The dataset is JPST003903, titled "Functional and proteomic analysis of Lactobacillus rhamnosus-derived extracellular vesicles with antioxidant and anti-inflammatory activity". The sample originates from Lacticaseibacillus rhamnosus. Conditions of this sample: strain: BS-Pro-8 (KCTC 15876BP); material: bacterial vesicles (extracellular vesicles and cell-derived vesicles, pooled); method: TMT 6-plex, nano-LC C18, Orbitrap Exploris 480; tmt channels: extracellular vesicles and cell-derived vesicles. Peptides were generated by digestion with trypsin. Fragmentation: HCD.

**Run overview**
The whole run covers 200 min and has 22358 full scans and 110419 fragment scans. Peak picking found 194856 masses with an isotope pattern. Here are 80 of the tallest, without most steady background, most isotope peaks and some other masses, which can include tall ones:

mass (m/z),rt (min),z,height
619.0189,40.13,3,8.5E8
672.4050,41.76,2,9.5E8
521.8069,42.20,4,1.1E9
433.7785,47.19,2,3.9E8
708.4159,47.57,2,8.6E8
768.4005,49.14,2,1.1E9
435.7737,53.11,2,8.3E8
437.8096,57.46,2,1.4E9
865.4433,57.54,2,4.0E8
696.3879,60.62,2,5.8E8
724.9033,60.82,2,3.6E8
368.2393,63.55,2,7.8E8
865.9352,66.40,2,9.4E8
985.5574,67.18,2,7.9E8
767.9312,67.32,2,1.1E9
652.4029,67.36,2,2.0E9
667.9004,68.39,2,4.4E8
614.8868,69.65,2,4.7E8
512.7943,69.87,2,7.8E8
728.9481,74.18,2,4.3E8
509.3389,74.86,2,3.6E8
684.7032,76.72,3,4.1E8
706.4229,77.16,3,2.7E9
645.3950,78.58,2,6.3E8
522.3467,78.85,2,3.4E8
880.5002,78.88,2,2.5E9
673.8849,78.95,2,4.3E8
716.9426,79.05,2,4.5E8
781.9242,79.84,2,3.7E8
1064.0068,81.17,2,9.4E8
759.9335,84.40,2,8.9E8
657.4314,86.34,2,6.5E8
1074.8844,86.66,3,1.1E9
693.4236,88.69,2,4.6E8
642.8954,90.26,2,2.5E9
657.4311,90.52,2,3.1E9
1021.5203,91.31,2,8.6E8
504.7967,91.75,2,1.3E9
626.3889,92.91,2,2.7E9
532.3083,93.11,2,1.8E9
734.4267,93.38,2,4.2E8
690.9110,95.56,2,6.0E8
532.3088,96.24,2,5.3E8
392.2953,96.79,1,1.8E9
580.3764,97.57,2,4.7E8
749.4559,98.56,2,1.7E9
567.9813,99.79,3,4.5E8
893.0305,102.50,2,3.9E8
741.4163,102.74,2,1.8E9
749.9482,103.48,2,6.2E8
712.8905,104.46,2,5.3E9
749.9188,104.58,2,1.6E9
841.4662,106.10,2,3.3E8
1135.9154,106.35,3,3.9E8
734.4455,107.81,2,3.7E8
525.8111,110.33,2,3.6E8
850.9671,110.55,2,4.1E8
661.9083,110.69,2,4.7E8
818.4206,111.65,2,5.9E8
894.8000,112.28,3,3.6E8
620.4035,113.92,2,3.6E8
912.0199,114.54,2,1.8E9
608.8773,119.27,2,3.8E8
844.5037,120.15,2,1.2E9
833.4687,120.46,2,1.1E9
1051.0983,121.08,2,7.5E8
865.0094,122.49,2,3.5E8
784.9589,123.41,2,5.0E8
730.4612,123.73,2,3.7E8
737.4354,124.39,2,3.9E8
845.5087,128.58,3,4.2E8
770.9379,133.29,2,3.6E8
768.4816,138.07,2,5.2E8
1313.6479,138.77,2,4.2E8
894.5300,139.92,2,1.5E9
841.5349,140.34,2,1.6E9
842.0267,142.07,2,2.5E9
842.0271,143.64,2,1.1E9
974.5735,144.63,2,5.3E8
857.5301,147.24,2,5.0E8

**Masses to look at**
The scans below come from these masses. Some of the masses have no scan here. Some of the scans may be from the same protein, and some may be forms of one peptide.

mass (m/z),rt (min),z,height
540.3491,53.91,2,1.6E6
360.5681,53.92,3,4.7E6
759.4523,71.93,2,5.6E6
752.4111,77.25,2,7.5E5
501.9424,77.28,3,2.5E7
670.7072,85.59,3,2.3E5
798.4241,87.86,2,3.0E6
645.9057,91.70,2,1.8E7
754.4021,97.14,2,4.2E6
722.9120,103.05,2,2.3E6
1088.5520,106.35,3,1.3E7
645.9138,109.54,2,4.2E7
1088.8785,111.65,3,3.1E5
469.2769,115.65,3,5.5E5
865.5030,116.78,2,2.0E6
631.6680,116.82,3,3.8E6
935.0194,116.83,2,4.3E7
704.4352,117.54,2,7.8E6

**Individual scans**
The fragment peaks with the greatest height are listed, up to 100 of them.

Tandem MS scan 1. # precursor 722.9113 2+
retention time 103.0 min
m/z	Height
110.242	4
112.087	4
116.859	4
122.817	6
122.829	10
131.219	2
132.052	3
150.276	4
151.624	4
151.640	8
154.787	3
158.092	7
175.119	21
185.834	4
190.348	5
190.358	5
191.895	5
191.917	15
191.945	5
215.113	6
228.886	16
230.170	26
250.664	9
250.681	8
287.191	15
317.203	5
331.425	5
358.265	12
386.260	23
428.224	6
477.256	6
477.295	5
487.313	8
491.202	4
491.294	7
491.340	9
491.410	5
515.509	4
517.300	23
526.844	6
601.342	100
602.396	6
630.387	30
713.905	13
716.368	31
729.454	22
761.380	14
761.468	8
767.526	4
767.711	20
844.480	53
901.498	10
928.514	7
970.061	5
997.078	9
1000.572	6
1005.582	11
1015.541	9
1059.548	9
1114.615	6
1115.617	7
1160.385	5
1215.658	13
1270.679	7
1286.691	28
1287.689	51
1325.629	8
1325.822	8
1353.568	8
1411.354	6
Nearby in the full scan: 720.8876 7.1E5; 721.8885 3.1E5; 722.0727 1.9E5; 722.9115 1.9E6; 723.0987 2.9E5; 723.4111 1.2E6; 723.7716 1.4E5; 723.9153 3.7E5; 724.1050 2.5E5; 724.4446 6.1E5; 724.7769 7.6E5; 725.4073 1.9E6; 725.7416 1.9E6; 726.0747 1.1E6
Peptide call: [+229.1629]-GVMLVN[+0.9840]GVNVGR [very high]
Matched peaks:
112.087: R-NH3 immonium
158.092: y1-NH3
175.119: y1
215.113: y2-NH3
230.170: tag ion
287.191: b1
358.265: a2
386.260: b2
428.224: y4-NH3
517.300: b3
601.342: y6
630.387: b4
713.905: precursor-H2O++
716.368: y7
729.454: b5
844.480: b6
901.498: b7
928.514: y9
1000.572: b8
1114.615: b9
1115.617: b9 M+1

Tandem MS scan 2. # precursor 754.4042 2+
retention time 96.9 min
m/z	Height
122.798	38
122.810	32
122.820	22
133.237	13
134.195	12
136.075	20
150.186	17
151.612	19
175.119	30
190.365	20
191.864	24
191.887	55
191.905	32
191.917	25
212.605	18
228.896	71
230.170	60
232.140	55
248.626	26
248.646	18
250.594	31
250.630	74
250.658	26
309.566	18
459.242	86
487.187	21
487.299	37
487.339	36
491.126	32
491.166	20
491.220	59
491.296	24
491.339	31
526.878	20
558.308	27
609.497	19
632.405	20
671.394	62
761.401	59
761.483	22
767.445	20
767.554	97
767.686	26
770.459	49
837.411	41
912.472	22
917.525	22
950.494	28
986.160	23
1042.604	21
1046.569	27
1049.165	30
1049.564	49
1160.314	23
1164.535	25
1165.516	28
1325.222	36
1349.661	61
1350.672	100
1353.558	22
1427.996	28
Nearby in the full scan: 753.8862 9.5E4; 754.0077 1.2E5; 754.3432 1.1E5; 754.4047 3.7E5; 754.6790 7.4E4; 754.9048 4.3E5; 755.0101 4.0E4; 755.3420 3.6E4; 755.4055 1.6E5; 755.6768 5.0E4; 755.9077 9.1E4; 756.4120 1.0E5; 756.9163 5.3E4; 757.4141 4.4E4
Peptide call: [+229.1629]-NDVIVFETEGR [very high]
Matched peaks:
175.119: y1
230.170: tag ion
232.140: y2
459.242: b2
558.308: b3
671.394: b4
770.459: b5
837.411: y7
917.525: b6
950.494: y8
1046.569: b7
1049.564: y9

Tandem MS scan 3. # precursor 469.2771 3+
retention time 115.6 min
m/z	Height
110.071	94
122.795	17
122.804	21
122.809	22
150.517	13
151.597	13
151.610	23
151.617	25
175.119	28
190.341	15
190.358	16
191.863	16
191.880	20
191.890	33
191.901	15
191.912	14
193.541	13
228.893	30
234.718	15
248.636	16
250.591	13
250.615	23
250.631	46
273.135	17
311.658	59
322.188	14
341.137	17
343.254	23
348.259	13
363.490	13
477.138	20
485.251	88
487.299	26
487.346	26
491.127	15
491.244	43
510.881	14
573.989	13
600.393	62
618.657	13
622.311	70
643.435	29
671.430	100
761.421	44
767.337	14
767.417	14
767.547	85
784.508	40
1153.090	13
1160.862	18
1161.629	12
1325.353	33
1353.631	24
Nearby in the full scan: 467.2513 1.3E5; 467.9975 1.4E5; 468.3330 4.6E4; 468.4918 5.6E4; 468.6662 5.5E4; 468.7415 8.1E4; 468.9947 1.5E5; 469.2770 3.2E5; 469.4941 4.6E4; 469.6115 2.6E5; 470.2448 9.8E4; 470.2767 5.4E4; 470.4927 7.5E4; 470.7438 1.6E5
Peptide call: [+229.1629]-ILSGAIHYFR [very high]
Matched peaks:
110.071: H immonium
175.119: y1
311.658: y4++
322.188: y2
343.254: b1
485.251: y3
600.393: b4
622.311: y4
643.435: a5
671.430: b5
784.508: b6

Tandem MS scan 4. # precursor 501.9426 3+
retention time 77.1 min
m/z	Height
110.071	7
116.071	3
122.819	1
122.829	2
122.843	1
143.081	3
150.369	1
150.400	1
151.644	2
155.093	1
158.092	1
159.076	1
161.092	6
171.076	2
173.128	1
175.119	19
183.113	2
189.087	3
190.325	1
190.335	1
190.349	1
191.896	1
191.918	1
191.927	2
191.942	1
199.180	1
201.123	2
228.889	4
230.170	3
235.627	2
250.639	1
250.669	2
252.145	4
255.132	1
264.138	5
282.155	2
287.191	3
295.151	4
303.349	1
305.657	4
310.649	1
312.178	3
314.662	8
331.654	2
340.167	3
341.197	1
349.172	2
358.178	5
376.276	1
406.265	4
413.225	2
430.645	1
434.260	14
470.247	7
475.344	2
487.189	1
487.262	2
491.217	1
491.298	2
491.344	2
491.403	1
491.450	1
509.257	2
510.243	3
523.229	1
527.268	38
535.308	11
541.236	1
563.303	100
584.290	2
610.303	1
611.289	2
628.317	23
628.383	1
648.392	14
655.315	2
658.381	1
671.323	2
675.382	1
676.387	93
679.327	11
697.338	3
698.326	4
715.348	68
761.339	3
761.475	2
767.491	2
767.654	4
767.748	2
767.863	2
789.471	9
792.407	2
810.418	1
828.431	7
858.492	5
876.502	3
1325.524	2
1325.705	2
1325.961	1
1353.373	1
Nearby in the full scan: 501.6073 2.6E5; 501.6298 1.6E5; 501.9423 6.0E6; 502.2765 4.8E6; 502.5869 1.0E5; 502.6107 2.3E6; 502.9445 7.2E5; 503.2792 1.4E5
Peptide call: [+229.1629]-GFELISTGGTHR [very high]
Matched peaks:
110.071: H immonium
158.092: y1-NH3
159.076: internal TG
161.092: internal ST-CO
171.076: internal ST-H2O
173.128: internal IS-CO
175.119: y1
183.113: internal IS-H2O
189.087: internal ST
201.123: internal IS
230.170: tag ion
235.627: y4++
255.132: y5-H2O++
264.138: y5++
287.191: b1
295.151: y2-NH3
305.657: y6-H2O++
312.178: y2
314.662: y6++
349.172: y7-H2O++
358.178: y7++
406.265: a2
413.225: y3
434.260: b2
470.247: y4
509.257: y5-H2O
510.243: y5-NH3
527.268: y5
535.308: a3
563.303: b3
610.303: y6-H2O
611.289: y6-NH3
628.317: y6
648.392: a4
658.381: b4-H2O
676.387: b4
697.338: y7-H2O
698.326: y7-NH3
715.348: y7
761.475: a5
789.471: b5
810.418: y8-H2O
828.431: y8
858.492: b6-H2O
876.502: b6

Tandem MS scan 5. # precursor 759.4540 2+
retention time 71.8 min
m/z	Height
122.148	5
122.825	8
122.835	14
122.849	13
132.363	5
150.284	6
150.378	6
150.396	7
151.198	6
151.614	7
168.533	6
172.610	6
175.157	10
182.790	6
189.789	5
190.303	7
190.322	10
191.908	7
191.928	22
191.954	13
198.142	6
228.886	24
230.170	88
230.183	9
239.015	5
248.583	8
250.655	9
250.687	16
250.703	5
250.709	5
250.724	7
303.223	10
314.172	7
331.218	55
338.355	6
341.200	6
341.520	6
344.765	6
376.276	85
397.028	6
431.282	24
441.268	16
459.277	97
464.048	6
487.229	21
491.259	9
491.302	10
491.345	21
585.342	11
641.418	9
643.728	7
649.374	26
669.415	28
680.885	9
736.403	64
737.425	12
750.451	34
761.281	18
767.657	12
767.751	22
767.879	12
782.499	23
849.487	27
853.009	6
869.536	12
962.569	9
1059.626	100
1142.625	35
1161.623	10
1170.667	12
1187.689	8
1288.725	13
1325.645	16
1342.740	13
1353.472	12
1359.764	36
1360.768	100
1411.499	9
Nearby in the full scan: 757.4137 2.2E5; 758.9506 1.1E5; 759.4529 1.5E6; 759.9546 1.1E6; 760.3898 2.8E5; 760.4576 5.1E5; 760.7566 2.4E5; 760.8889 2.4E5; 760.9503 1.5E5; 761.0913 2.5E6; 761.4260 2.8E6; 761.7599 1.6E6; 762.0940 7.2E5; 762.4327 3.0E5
Peptide call: [+229.1629]-TQPLISGTDK[+229.1629] [very high]
Matched peaks:
230.170: tag ion
303.223: a1
331.218: b1
376.276: y1
431.282: a2
441.268: b2-H2O
459.277: b2
491.302: y2
585.342: y9-H2O++
641.418: a4
649.374: y4
669.415: b4
736.403: y5
750.451: precursor-H2O++
782.499: b5
849.487: y6
869.536: b6
962.569: y7
1059.626: y8
1142.625: b9
1170.667: y9-NH3
1187.689: y9

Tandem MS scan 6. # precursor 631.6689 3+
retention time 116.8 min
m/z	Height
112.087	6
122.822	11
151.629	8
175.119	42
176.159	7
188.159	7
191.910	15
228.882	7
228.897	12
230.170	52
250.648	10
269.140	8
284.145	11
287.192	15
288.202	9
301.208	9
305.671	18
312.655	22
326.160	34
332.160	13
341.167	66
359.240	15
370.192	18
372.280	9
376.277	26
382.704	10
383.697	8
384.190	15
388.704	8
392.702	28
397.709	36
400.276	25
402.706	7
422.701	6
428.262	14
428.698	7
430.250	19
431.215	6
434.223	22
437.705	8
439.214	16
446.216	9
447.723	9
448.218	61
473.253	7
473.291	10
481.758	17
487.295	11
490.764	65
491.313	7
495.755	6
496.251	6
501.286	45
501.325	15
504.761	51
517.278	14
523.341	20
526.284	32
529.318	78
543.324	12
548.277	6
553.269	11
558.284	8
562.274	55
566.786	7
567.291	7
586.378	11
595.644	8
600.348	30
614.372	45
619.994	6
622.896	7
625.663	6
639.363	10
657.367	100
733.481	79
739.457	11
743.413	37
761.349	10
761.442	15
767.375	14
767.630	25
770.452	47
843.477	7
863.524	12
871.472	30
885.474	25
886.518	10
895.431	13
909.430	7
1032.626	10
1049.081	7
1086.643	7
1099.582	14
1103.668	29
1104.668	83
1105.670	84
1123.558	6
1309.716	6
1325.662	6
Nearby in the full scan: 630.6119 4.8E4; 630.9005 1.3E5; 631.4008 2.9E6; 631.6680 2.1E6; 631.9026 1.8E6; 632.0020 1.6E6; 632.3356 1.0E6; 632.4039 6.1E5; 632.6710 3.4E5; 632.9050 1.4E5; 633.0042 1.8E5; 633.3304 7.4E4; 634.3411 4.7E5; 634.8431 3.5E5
Peptide call: unknown

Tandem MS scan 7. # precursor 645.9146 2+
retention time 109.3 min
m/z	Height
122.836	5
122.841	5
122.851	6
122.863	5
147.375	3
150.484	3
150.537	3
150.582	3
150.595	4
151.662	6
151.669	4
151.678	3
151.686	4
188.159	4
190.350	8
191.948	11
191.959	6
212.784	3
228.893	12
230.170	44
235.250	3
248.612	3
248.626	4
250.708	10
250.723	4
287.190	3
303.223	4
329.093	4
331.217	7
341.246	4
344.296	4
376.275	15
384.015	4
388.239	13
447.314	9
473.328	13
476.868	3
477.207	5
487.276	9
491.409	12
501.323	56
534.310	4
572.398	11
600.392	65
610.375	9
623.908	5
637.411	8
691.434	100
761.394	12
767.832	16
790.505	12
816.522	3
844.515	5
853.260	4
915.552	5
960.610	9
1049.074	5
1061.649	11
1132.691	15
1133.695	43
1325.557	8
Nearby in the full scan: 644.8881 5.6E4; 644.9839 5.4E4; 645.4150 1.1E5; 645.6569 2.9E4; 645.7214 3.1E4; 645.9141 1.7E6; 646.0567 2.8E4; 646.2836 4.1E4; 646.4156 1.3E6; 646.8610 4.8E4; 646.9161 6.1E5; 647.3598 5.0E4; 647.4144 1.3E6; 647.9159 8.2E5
Peptide call: [+229.1629]-TGLVPFAK[+229.1629] [very high]
Matched peaks:
230.170: tag ion
303.223: a1
331.217: b1
376.275: y1
388.239: b2
447.314: y2
473.328: a3
501.323: b3
572.398: a4
600.392: b4
691.434: y4
790.505: y5
816.522: a6
844.515: b6
915.552: b7
960.610: y7

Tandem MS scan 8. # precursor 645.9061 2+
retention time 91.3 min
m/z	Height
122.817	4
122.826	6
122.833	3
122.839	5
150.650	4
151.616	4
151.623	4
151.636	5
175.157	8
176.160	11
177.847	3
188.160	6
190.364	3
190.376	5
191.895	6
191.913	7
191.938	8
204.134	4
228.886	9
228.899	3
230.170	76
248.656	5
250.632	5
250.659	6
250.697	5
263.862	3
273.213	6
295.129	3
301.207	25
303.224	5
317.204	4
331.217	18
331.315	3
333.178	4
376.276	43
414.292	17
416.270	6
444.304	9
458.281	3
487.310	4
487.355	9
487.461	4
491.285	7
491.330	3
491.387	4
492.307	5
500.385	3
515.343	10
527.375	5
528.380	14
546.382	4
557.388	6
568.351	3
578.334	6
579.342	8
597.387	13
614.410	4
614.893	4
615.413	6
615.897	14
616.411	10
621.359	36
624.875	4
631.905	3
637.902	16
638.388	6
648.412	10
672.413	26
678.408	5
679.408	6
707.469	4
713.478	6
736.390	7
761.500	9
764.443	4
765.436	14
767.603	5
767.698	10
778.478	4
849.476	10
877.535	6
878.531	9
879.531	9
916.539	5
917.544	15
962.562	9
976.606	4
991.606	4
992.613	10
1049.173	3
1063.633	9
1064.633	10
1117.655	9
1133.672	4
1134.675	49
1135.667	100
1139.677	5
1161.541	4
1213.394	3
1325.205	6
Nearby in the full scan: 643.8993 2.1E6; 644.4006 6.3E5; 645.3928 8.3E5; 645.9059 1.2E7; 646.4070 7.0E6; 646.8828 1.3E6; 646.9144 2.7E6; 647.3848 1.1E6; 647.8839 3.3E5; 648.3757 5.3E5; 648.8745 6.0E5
Peptide call: [+229.1629]-ALLSVSDK[+229.1629] [high]
Matched peaks:
230.170: tag ion
273.213: a1
301.207: b1
376.276: y1
414.292: b2
527.375: b3
578.334: y3
614.410: b4
713.478: b5
764.443: y5
877.535: y6
Probable co-eluting peptide: [+229.1629]-TILDGGMK[+229.1629] [z=2] - b2 444.304, b3 557.388, y4 621.359, b4 672.413, y5 736.390, y6 849.476

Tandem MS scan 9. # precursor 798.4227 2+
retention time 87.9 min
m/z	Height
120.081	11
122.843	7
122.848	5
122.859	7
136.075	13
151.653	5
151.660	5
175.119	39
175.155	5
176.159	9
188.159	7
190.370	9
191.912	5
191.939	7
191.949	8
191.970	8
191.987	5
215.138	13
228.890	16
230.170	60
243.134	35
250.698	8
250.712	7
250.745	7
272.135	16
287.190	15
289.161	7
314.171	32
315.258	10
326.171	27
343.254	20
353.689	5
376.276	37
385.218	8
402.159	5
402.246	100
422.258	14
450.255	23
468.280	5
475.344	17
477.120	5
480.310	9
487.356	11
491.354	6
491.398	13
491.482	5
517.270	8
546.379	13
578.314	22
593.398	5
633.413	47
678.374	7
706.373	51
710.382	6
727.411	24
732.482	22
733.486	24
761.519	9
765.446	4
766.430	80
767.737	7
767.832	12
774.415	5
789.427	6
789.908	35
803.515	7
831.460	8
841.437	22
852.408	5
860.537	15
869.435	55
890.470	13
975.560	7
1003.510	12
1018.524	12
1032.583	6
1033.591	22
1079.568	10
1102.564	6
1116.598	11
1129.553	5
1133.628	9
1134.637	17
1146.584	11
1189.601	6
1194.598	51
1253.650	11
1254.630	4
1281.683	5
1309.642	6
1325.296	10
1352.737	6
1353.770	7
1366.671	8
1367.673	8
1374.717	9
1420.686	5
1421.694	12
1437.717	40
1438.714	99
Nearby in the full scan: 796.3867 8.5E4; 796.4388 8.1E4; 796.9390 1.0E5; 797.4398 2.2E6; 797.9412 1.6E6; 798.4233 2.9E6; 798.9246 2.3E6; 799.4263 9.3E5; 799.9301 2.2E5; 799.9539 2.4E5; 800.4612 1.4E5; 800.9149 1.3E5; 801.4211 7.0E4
Peptide call: [+229.1629]-GYQQYPLDLNR [very high]
Matched peaks:
136.075: Y immonium
175.119: y1
230.170: tag ion
272.135: y2-NH3
287.190: b1
289.161: y2
326.171: internal PLD
385.218: y3-NH3
402.246: y3
422.258: a2
450.255: b2
517.270: y4
578.314: b3
678.374: a4
706.373: b4
710.382: y6-NH3
727.411: y6
789.427: precursor-H2O++
789.908: precursor-NH3++
841.437: a5
852.408: b5-NH3
869.435: b5
890.470: y7
1018.524: y8
1079.568: b7
1129.553: y9-NH3
1146.584: y9
1194.598: b8
1309.642: y10

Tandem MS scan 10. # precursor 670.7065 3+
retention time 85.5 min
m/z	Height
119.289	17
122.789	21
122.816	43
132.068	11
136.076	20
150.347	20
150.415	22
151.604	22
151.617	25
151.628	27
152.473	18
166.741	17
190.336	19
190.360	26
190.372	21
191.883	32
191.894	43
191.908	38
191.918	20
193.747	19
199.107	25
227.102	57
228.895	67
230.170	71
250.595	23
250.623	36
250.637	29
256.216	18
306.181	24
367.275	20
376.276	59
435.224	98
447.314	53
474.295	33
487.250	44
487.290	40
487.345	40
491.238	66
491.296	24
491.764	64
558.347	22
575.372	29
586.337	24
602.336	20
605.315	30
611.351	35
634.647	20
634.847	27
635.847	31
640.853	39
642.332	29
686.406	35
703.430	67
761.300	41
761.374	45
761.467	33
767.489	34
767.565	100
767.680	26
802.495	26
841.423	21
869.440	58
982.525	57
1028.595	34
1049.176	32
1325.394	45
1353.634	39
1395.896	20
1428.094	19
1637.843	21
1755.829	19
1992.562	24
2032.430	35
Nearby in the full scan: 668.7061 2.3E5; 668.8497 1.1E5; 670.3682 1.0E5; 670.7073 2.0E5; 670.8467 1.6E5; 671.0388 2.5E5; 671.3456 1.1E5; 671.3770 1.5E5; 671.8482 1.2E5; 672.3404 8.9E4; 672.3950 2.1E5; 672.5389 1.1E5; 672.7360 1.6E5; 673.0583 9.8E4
Peptide call: [+229.1629]-MIHEELPEVQQAK[+229.1629] [very high]
Matched peaks:
230.170: tag ion
306.181: b3++
376.276: y1
435.224: b5++
447.314: y2
474.295: b2
491.764: b6++
558.347: y3-NH3
575.372: y3
611.351: b3
686.406: y4-NH3
703.430: y4
802.495: y5
869.440: b5
982.525: b6
1028.595: y7

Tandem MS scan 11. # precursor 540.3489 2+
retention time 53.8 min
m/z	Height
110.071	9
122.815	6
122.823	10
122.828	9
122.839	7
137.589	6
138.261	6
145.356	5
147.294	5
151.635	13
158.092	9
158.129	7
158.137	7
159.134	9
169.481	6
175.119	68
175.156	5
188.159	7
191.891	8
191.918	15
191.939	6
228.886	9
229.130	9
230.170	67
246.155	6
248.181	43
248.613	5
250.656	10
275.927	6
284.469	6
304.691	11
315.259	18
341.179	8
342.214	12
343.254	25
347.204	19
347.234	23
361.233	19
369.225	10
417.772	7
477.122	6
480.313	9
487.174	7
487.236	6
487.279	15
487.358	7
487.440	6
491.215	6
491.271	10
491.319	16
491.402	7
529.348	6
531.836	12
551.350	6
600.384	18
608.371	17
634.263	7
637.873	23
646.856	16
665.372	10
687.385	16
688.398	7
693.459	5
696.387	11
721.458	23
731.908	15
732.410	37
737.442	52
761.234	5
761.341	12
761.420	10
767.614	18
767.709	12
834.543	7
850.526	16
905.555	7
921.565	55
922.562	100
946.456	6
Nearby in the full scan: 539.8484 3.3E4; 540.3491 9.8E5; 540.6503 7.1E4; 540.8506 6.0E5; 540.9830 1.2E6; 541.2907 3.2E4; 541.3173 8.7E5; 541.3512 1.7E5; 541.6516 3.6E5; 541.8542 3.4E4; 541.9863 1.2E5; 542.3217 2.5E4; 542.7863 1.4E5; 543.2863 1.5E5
Peptide call: [+229.1629]-IHAGILAR [very high]
Matched peaks:
110.071: H immonium
158.092: y1-NH3
175.119: y1
229.130: y2-NH3
230.170: tag ion
246.155: y2
304.691: b4++
315.259: a1
342.214: y3-NH3
343.254: b1
361.233: b5++
369.225: y7++
417.772: b6++
480.313: b2
529.348: y5
531.836: precursor-NH3++
551.350: b3
600.384: y6
608.371: b4
693.459: a5
721.458: b5
737.442: y7
834.543: b6

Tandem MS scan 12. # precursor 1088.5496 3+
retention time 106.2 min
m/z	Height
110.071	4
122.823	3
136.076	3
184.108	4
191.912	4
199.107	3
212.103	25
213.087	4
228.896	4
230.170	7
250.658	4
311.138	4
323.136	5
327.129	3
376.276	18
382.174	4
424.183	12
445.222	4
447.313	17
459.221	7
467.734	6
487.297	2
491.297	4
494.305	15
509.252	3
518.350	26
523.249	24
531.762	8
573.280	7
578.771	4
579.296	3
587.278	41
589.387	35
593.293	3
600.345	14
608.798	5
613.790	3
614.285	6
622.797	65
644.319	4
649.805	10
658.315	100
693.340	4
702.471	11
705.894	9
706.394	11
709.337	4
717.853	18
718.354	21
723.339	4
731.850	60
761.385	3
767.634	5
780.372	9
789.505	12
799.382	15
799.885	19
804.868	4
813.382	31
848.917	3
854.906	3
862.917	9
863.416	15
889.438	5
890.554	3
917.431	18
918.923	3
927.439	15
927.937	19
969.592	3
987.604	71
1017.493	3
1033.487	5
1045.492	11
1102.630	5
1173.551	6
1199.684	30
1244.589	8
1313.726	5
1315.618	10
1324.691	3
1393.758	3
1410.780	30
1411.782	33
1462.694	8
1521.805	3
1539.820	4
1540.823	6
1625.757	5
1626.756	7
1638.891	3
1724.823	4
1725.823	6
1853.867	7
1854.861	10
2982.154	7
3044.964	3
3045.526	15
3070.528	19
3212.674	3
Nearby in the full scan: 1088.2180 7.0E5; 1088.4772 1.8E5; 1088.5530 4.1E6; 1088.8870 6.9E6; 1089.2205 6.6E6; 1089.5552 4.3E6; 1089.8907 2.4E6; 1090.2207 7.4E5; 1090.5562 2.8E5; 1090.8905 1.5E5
Peptide call: [+229.1629]-YGENSHQQAAFYVEPNPDPTSLAAAK[+229.1629] [very high]
Matched peaks:
110.071: H immonium
136.076: Y immonium
184.108: internal PN-CO
199.107: internal PT
212.103: internal PN
213.087: internal PD
230.170: tag ion
311.138: internal FY
327.129: internal NPD
376.276: y1
382.174: internal AFY
424.183: internal PNPD
447.313: y2
459.221: b6++
494.305: y8++
518.350: y3
523.249: b7++
579.296: b3
587.278: b8++
589.387: y4
600.345: y10++
613.790: b9-H2O++
614.285: b9-NH3++
622.797: b9++
649.805: b10-NH3++
658.315: b10++
693.340: b4
702.471: y5
705.894: y12++
706.394: y12++ M+1
723.339: b11-NH3++
731.850: b11++
780.372: b5
789.505: y6
804.868: b12-NH3++
813.382: b12++
862.917: b13++
863.416: b13++ M+1
889.438: a6
890.554: y7
917.431: b6
918.923: b14-NH3++
927.439: b14++
927.937: b14++ M+1
969.592: y8-H2O
987.604: y8
1017.493: a7
1045.492: b7
1102.630: y9
1173.551: b8
1199.684: y10
1244.589: b9
1313.726: y11
1315.618: b10
1393.758: y12-NH3
1410.780: y12
1411.782: y12 M+1
1462.694: b11
1521.805: y13-H2O
1539.820: y13
1540.823: y13 M+1
1625.757: b12
1626.756: b12 M+1
1638.891: y14
1724.823: b13
1725.823: b13 M+1
1853.867: b14
1854.861: b14 M+1

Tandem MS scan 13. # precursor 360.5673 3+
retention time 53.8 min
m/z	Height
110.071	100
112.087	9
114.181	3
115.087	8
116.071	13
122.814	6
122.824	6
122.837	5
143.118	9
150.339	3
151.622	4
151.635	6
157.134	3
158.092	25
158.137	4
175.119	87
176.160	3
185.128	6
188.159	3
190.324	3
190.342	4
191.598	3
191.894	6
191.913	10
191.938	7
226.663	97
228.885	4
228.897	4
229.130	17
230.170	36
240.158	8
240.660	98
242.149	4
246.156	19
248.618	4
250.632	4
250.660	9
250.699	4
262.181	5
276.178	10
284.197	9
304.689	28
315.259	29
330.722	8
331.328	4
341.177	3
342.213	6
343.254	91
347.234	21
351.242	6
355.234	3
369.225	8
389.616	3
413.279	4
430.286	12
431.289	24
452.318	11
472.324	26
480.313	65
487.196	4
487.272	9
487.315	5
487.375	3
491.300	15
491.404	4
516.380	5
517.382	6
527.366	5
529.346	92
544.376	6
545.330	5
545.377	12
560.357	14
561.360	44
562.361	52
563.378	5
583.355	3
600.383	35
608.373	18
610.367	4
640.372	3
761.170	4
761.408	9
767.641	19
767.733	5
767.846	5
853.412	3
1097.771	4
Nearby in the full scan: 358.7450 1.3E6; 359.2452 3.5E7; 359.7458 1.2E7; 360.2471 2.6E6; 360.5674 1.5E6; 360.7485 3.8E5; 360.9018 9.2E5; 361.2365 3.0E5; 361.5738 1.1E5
The same neutral mass as scan 11, at another charge and at about the same time. Shared peaks include that scan's b2, b4, b4++, y1, y2, y5, y6 and y7++.
Peptide call: [+229.1629]-IHAGILAR [very high]
Matched peaks:
110.071: H immonium
112.087: R-NH3 immonium
157.134: internal LA-CO
158.092: y1-NH3
175.119: y1
185.128: internal LA
229.130: y2-NH3
230.170: tag ion
240.660: b2++
242.149: internal AGI
246.156: y2
276.178: b3++
284.197: internal GIL
304.689: b4++
315.259: a1
342.213: y3-NH3
343.254: b1
355.234: internal AGIL
369.225: y7++
452.318: a2
472.324: y4
480.313: b2
529.346: y5
583.355: y6-NH3
600.383: y6
608.373: b4

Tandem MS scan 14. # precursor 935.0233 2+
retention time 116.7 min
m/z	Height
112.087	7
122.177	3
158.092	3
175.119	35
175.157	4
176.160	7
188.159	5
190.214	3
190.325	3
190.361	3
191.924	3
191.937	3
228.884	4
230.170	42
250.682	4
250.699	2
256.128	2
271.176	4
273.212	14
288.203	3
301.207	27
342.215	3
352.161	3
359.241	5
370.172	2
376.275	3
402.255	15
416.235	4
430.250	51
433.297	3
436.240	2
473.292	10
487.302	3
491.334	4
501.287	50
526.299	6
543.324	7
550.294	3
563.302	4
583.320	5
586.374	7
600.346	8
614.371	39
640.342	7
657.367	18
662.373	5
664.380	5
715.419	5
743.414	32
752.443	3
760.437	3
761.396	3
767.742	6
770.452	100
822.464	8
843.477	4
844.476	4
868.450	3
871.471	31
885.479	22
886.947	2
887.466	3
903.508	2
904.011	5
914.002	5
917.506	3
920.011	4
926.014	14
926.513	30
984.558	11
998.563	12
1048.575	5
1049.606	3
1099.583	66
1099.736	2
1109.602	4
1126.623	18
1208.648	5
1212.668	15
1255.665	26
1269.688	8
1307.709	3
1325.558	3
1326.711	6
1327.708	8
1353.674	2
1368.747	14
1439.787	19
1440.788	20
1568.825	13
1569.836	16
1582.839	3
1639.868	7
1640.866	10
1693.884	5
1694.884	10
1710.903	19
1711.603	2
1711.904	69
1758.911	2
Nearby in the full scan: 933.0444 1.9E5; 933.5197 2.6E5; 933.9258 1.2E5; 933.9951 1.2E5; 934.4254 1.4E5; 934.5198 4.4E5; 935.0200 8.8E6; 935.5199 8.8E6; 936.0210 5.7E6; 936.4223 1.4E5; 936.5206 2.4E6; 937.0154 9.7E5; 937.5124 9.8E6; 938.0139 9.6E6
Peptide call: [+229.1629]-AEAIEQIDIGGPSALR [very high]
Matched peaks:
112.087: R-NH3 immonium
158.092: y1-NH3
175.119: y1
230.170: tag ion
256.128: internal PSA
271.176: y2-NH3
273.212: a1
288.203: y2
301.207: b1
342.215: y3-NH3
359.241: y3
402.255: a2
430.250: b2
473.292: a3
501.287: b3
526.299: y5-NH3
543.324: y5
583.320: y6-NH3
586.374: a4
600.346: y6
614.371: b4
640.342: y7-NH3
657.367: y7
715.419: a5
743.414: b5
752.443: y8-H2O
770.452: y8
843.477: a6
844.476: a6 M+1
868.450: y9-NH3
871.471: b6
885.479: y9
926.014: precursor-H2O++
926.513: precursor-NH3++
984.558: b7
998.563: y10
1099.583: b8
1109.602: y11-NH3
1126.623: y11
1212.668: b9
1255.665: y12
1269.688: b10
1326.711: b11
1327.708: b11 M+1
1368.747: y13
1439.787: y14
1440.788: y14 M+1
1568.825: y15
1569.836: y15 M+1

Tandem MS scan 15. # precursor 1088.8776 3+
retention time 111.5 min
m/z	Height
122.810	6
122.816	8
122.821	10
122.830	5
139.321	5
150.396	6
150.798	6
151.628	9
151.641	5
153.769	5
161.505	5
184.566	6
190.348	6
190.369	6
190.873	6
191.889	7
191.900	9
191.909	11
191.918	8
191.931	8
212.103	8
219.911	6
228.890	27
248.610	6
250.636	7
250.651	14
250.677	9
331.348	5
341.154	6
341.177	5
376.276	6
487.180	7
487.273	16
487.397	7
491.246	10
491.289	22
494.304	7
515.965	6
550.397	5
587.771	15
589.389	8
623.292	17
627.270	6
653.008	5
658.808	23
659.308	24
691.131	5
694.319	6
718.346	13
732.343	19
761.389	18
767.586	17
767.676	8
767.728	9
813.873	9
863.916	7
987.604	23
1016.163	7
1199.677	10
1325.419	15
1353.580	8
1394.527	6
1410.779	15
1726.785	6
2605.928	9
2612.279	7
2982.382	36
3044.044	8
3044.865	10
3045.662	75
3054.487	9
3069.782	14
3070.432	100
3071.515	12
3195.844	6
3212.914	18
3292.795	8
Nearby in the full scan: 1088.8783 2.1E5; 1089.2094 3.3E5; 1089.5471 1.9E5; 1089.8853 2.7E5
Relative to scan 12, the neutral mass is about 0.98 Da heavier. Recurring here: that scan's y1, y4, y8, y8++, y10 and y12. Moved by the same mass, divided by the ion's charge: that scan's b4 to 694.319, b8++ to 587.771, b9++ to 623.292, b10++ to 658.808, b11++ to 732.343.
Peptide call: [+229.1629]-YGEN[+0.9840]SHQQAAFYVEPNPDPTSLAAAK[+229.1629] [high]
Matched peaks:
376.276: y1
494.304: y8++
587.771: b8++
589.389: y4
623.292: b9++
658.808: b10++
659.308: b10++ M+1
694.319: b4
732.343: b11++
813.873: b12++
987.604: y8
1199.677: y10
1410.779: y12

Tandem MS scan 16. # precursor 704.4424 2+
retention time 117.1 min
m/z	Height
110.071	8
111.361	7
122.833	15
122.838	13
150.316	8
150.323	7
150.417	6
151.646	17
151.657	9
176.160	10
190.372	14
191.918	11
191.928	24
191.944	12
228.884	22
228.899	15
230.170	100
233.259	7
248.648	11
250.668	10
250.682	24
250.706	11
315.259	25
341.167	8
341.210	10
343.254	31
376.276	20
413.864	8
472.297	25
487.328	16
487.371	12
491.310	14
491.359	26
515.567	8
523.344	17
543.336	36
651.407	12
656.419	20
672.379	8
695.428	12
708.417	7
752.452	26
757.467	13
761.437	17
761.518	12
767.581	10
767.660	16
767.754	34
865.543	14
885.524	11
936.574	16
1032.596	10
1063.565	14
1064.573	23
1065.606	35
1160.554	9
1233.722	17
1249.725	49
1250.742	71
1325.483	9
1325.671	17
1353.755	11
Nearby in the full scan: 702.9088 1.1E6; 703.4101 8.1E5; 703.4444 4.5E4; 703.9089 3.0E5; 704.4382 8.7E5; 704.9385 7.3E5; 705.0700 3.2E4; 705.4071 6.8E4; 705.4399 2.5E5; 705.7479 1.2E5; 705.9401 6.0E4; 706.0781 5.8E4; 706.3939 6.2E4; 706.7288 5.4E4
Peptide call: [+229.1629]-IEAITQFK[+229.1629] [high]
Matched peaks:
230.170: tag ion
315.259: a1
343.254: b1
376.276: y1
472.297: b2
523.344: y2
543.336: b3
651.407: y3
656.419: b4
695.428: precursor-H2O++
752.452: y4
757.467: b5
865.543: y5
885.524: b6
936.574: y6
1032.596: b7
1065.606: y7

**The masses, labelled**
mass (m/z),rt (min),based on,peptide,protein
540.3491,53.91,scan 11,[+229.1629]-IHAGILAR,purH
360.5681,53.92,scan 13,[+229.1629]-IHAGILAR,purH
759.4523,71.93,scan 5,[+229.1629]-TQPLISGTDK[+229.1629],Beta-galactosidase (A0A7Y7QI29)
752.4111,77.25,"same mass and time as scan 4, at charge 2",[+229.1629]-GFELISTGGTHR,purH
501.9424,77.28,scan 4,[+229.1629]-GFELISTGGTHR,purH
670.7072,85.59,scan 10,[+229.1629]-MIHEELPEVQQAK[+229.1629],Beta-galactosidase (A0A7Y7QI29)
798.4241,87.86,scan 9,[+229.1629]-GYQQYPLDLNR,Beta-galactosidase (A0A7Y7QI29)
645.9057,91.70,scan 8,[+229.1629]-ALLSVSDK[+229.1629],purH
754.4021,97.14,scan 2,[+229.1629]-NDVIVFETEGR,Beta-galactosidase (A0A7Y7QI29)
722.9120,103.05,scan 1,[+229.1629]-GVMLVN[+0.9840]GVNVGR,Beta-galactosidase (A0A7Y7QI29)
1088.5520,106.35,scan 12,[+229.1629]-YGENSHQQAAFYVEPNPDPTSLAAAK[+229.1629],purH
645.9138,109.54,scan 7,[+229.1629]-TGLVPFAK[+229.1629],purH
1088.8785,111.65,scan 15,[+229.1629]-YGEN[+0.9840]SHQQAAFYVEPNPDPTSLAAAK[+229.1629],purH
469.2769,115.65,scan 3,[+229.1629]-ILSGAIHYFR,Beta-galactosidase (A0A7Y7QI29)
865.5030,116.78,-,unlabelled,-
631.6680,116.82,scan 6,unlabelled,-
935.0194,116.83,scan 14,[+229.1629]-AEAIEQIDIGGPSALR,purH
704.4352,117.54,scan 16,[+229.1629]-IEAITQFK[+229.1629],Beta-galactosidase (A0A7Y7QI29)

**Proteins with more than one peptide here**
- Scans 1, 2, 3, 5, 9, 10 and 16: 7 peptides of Beta-galactosidase (HWN39_11895, A0A7Y7QI29). These scans cover residues 19-28, 325-337, 390-399, 462-469, 484-494, 534-545 and 567-577 of its 593 residues.
- Scans 4, 7, 8, 11, 12, 13, 14 and 15: 6 peptides of Bifunctional purine biosynthesis protein PurH (purH, A0A0M2G5V7). These scans cover residues 4-19, 25-36, 69-76, 116-131 and 207-232 of its 507 residues.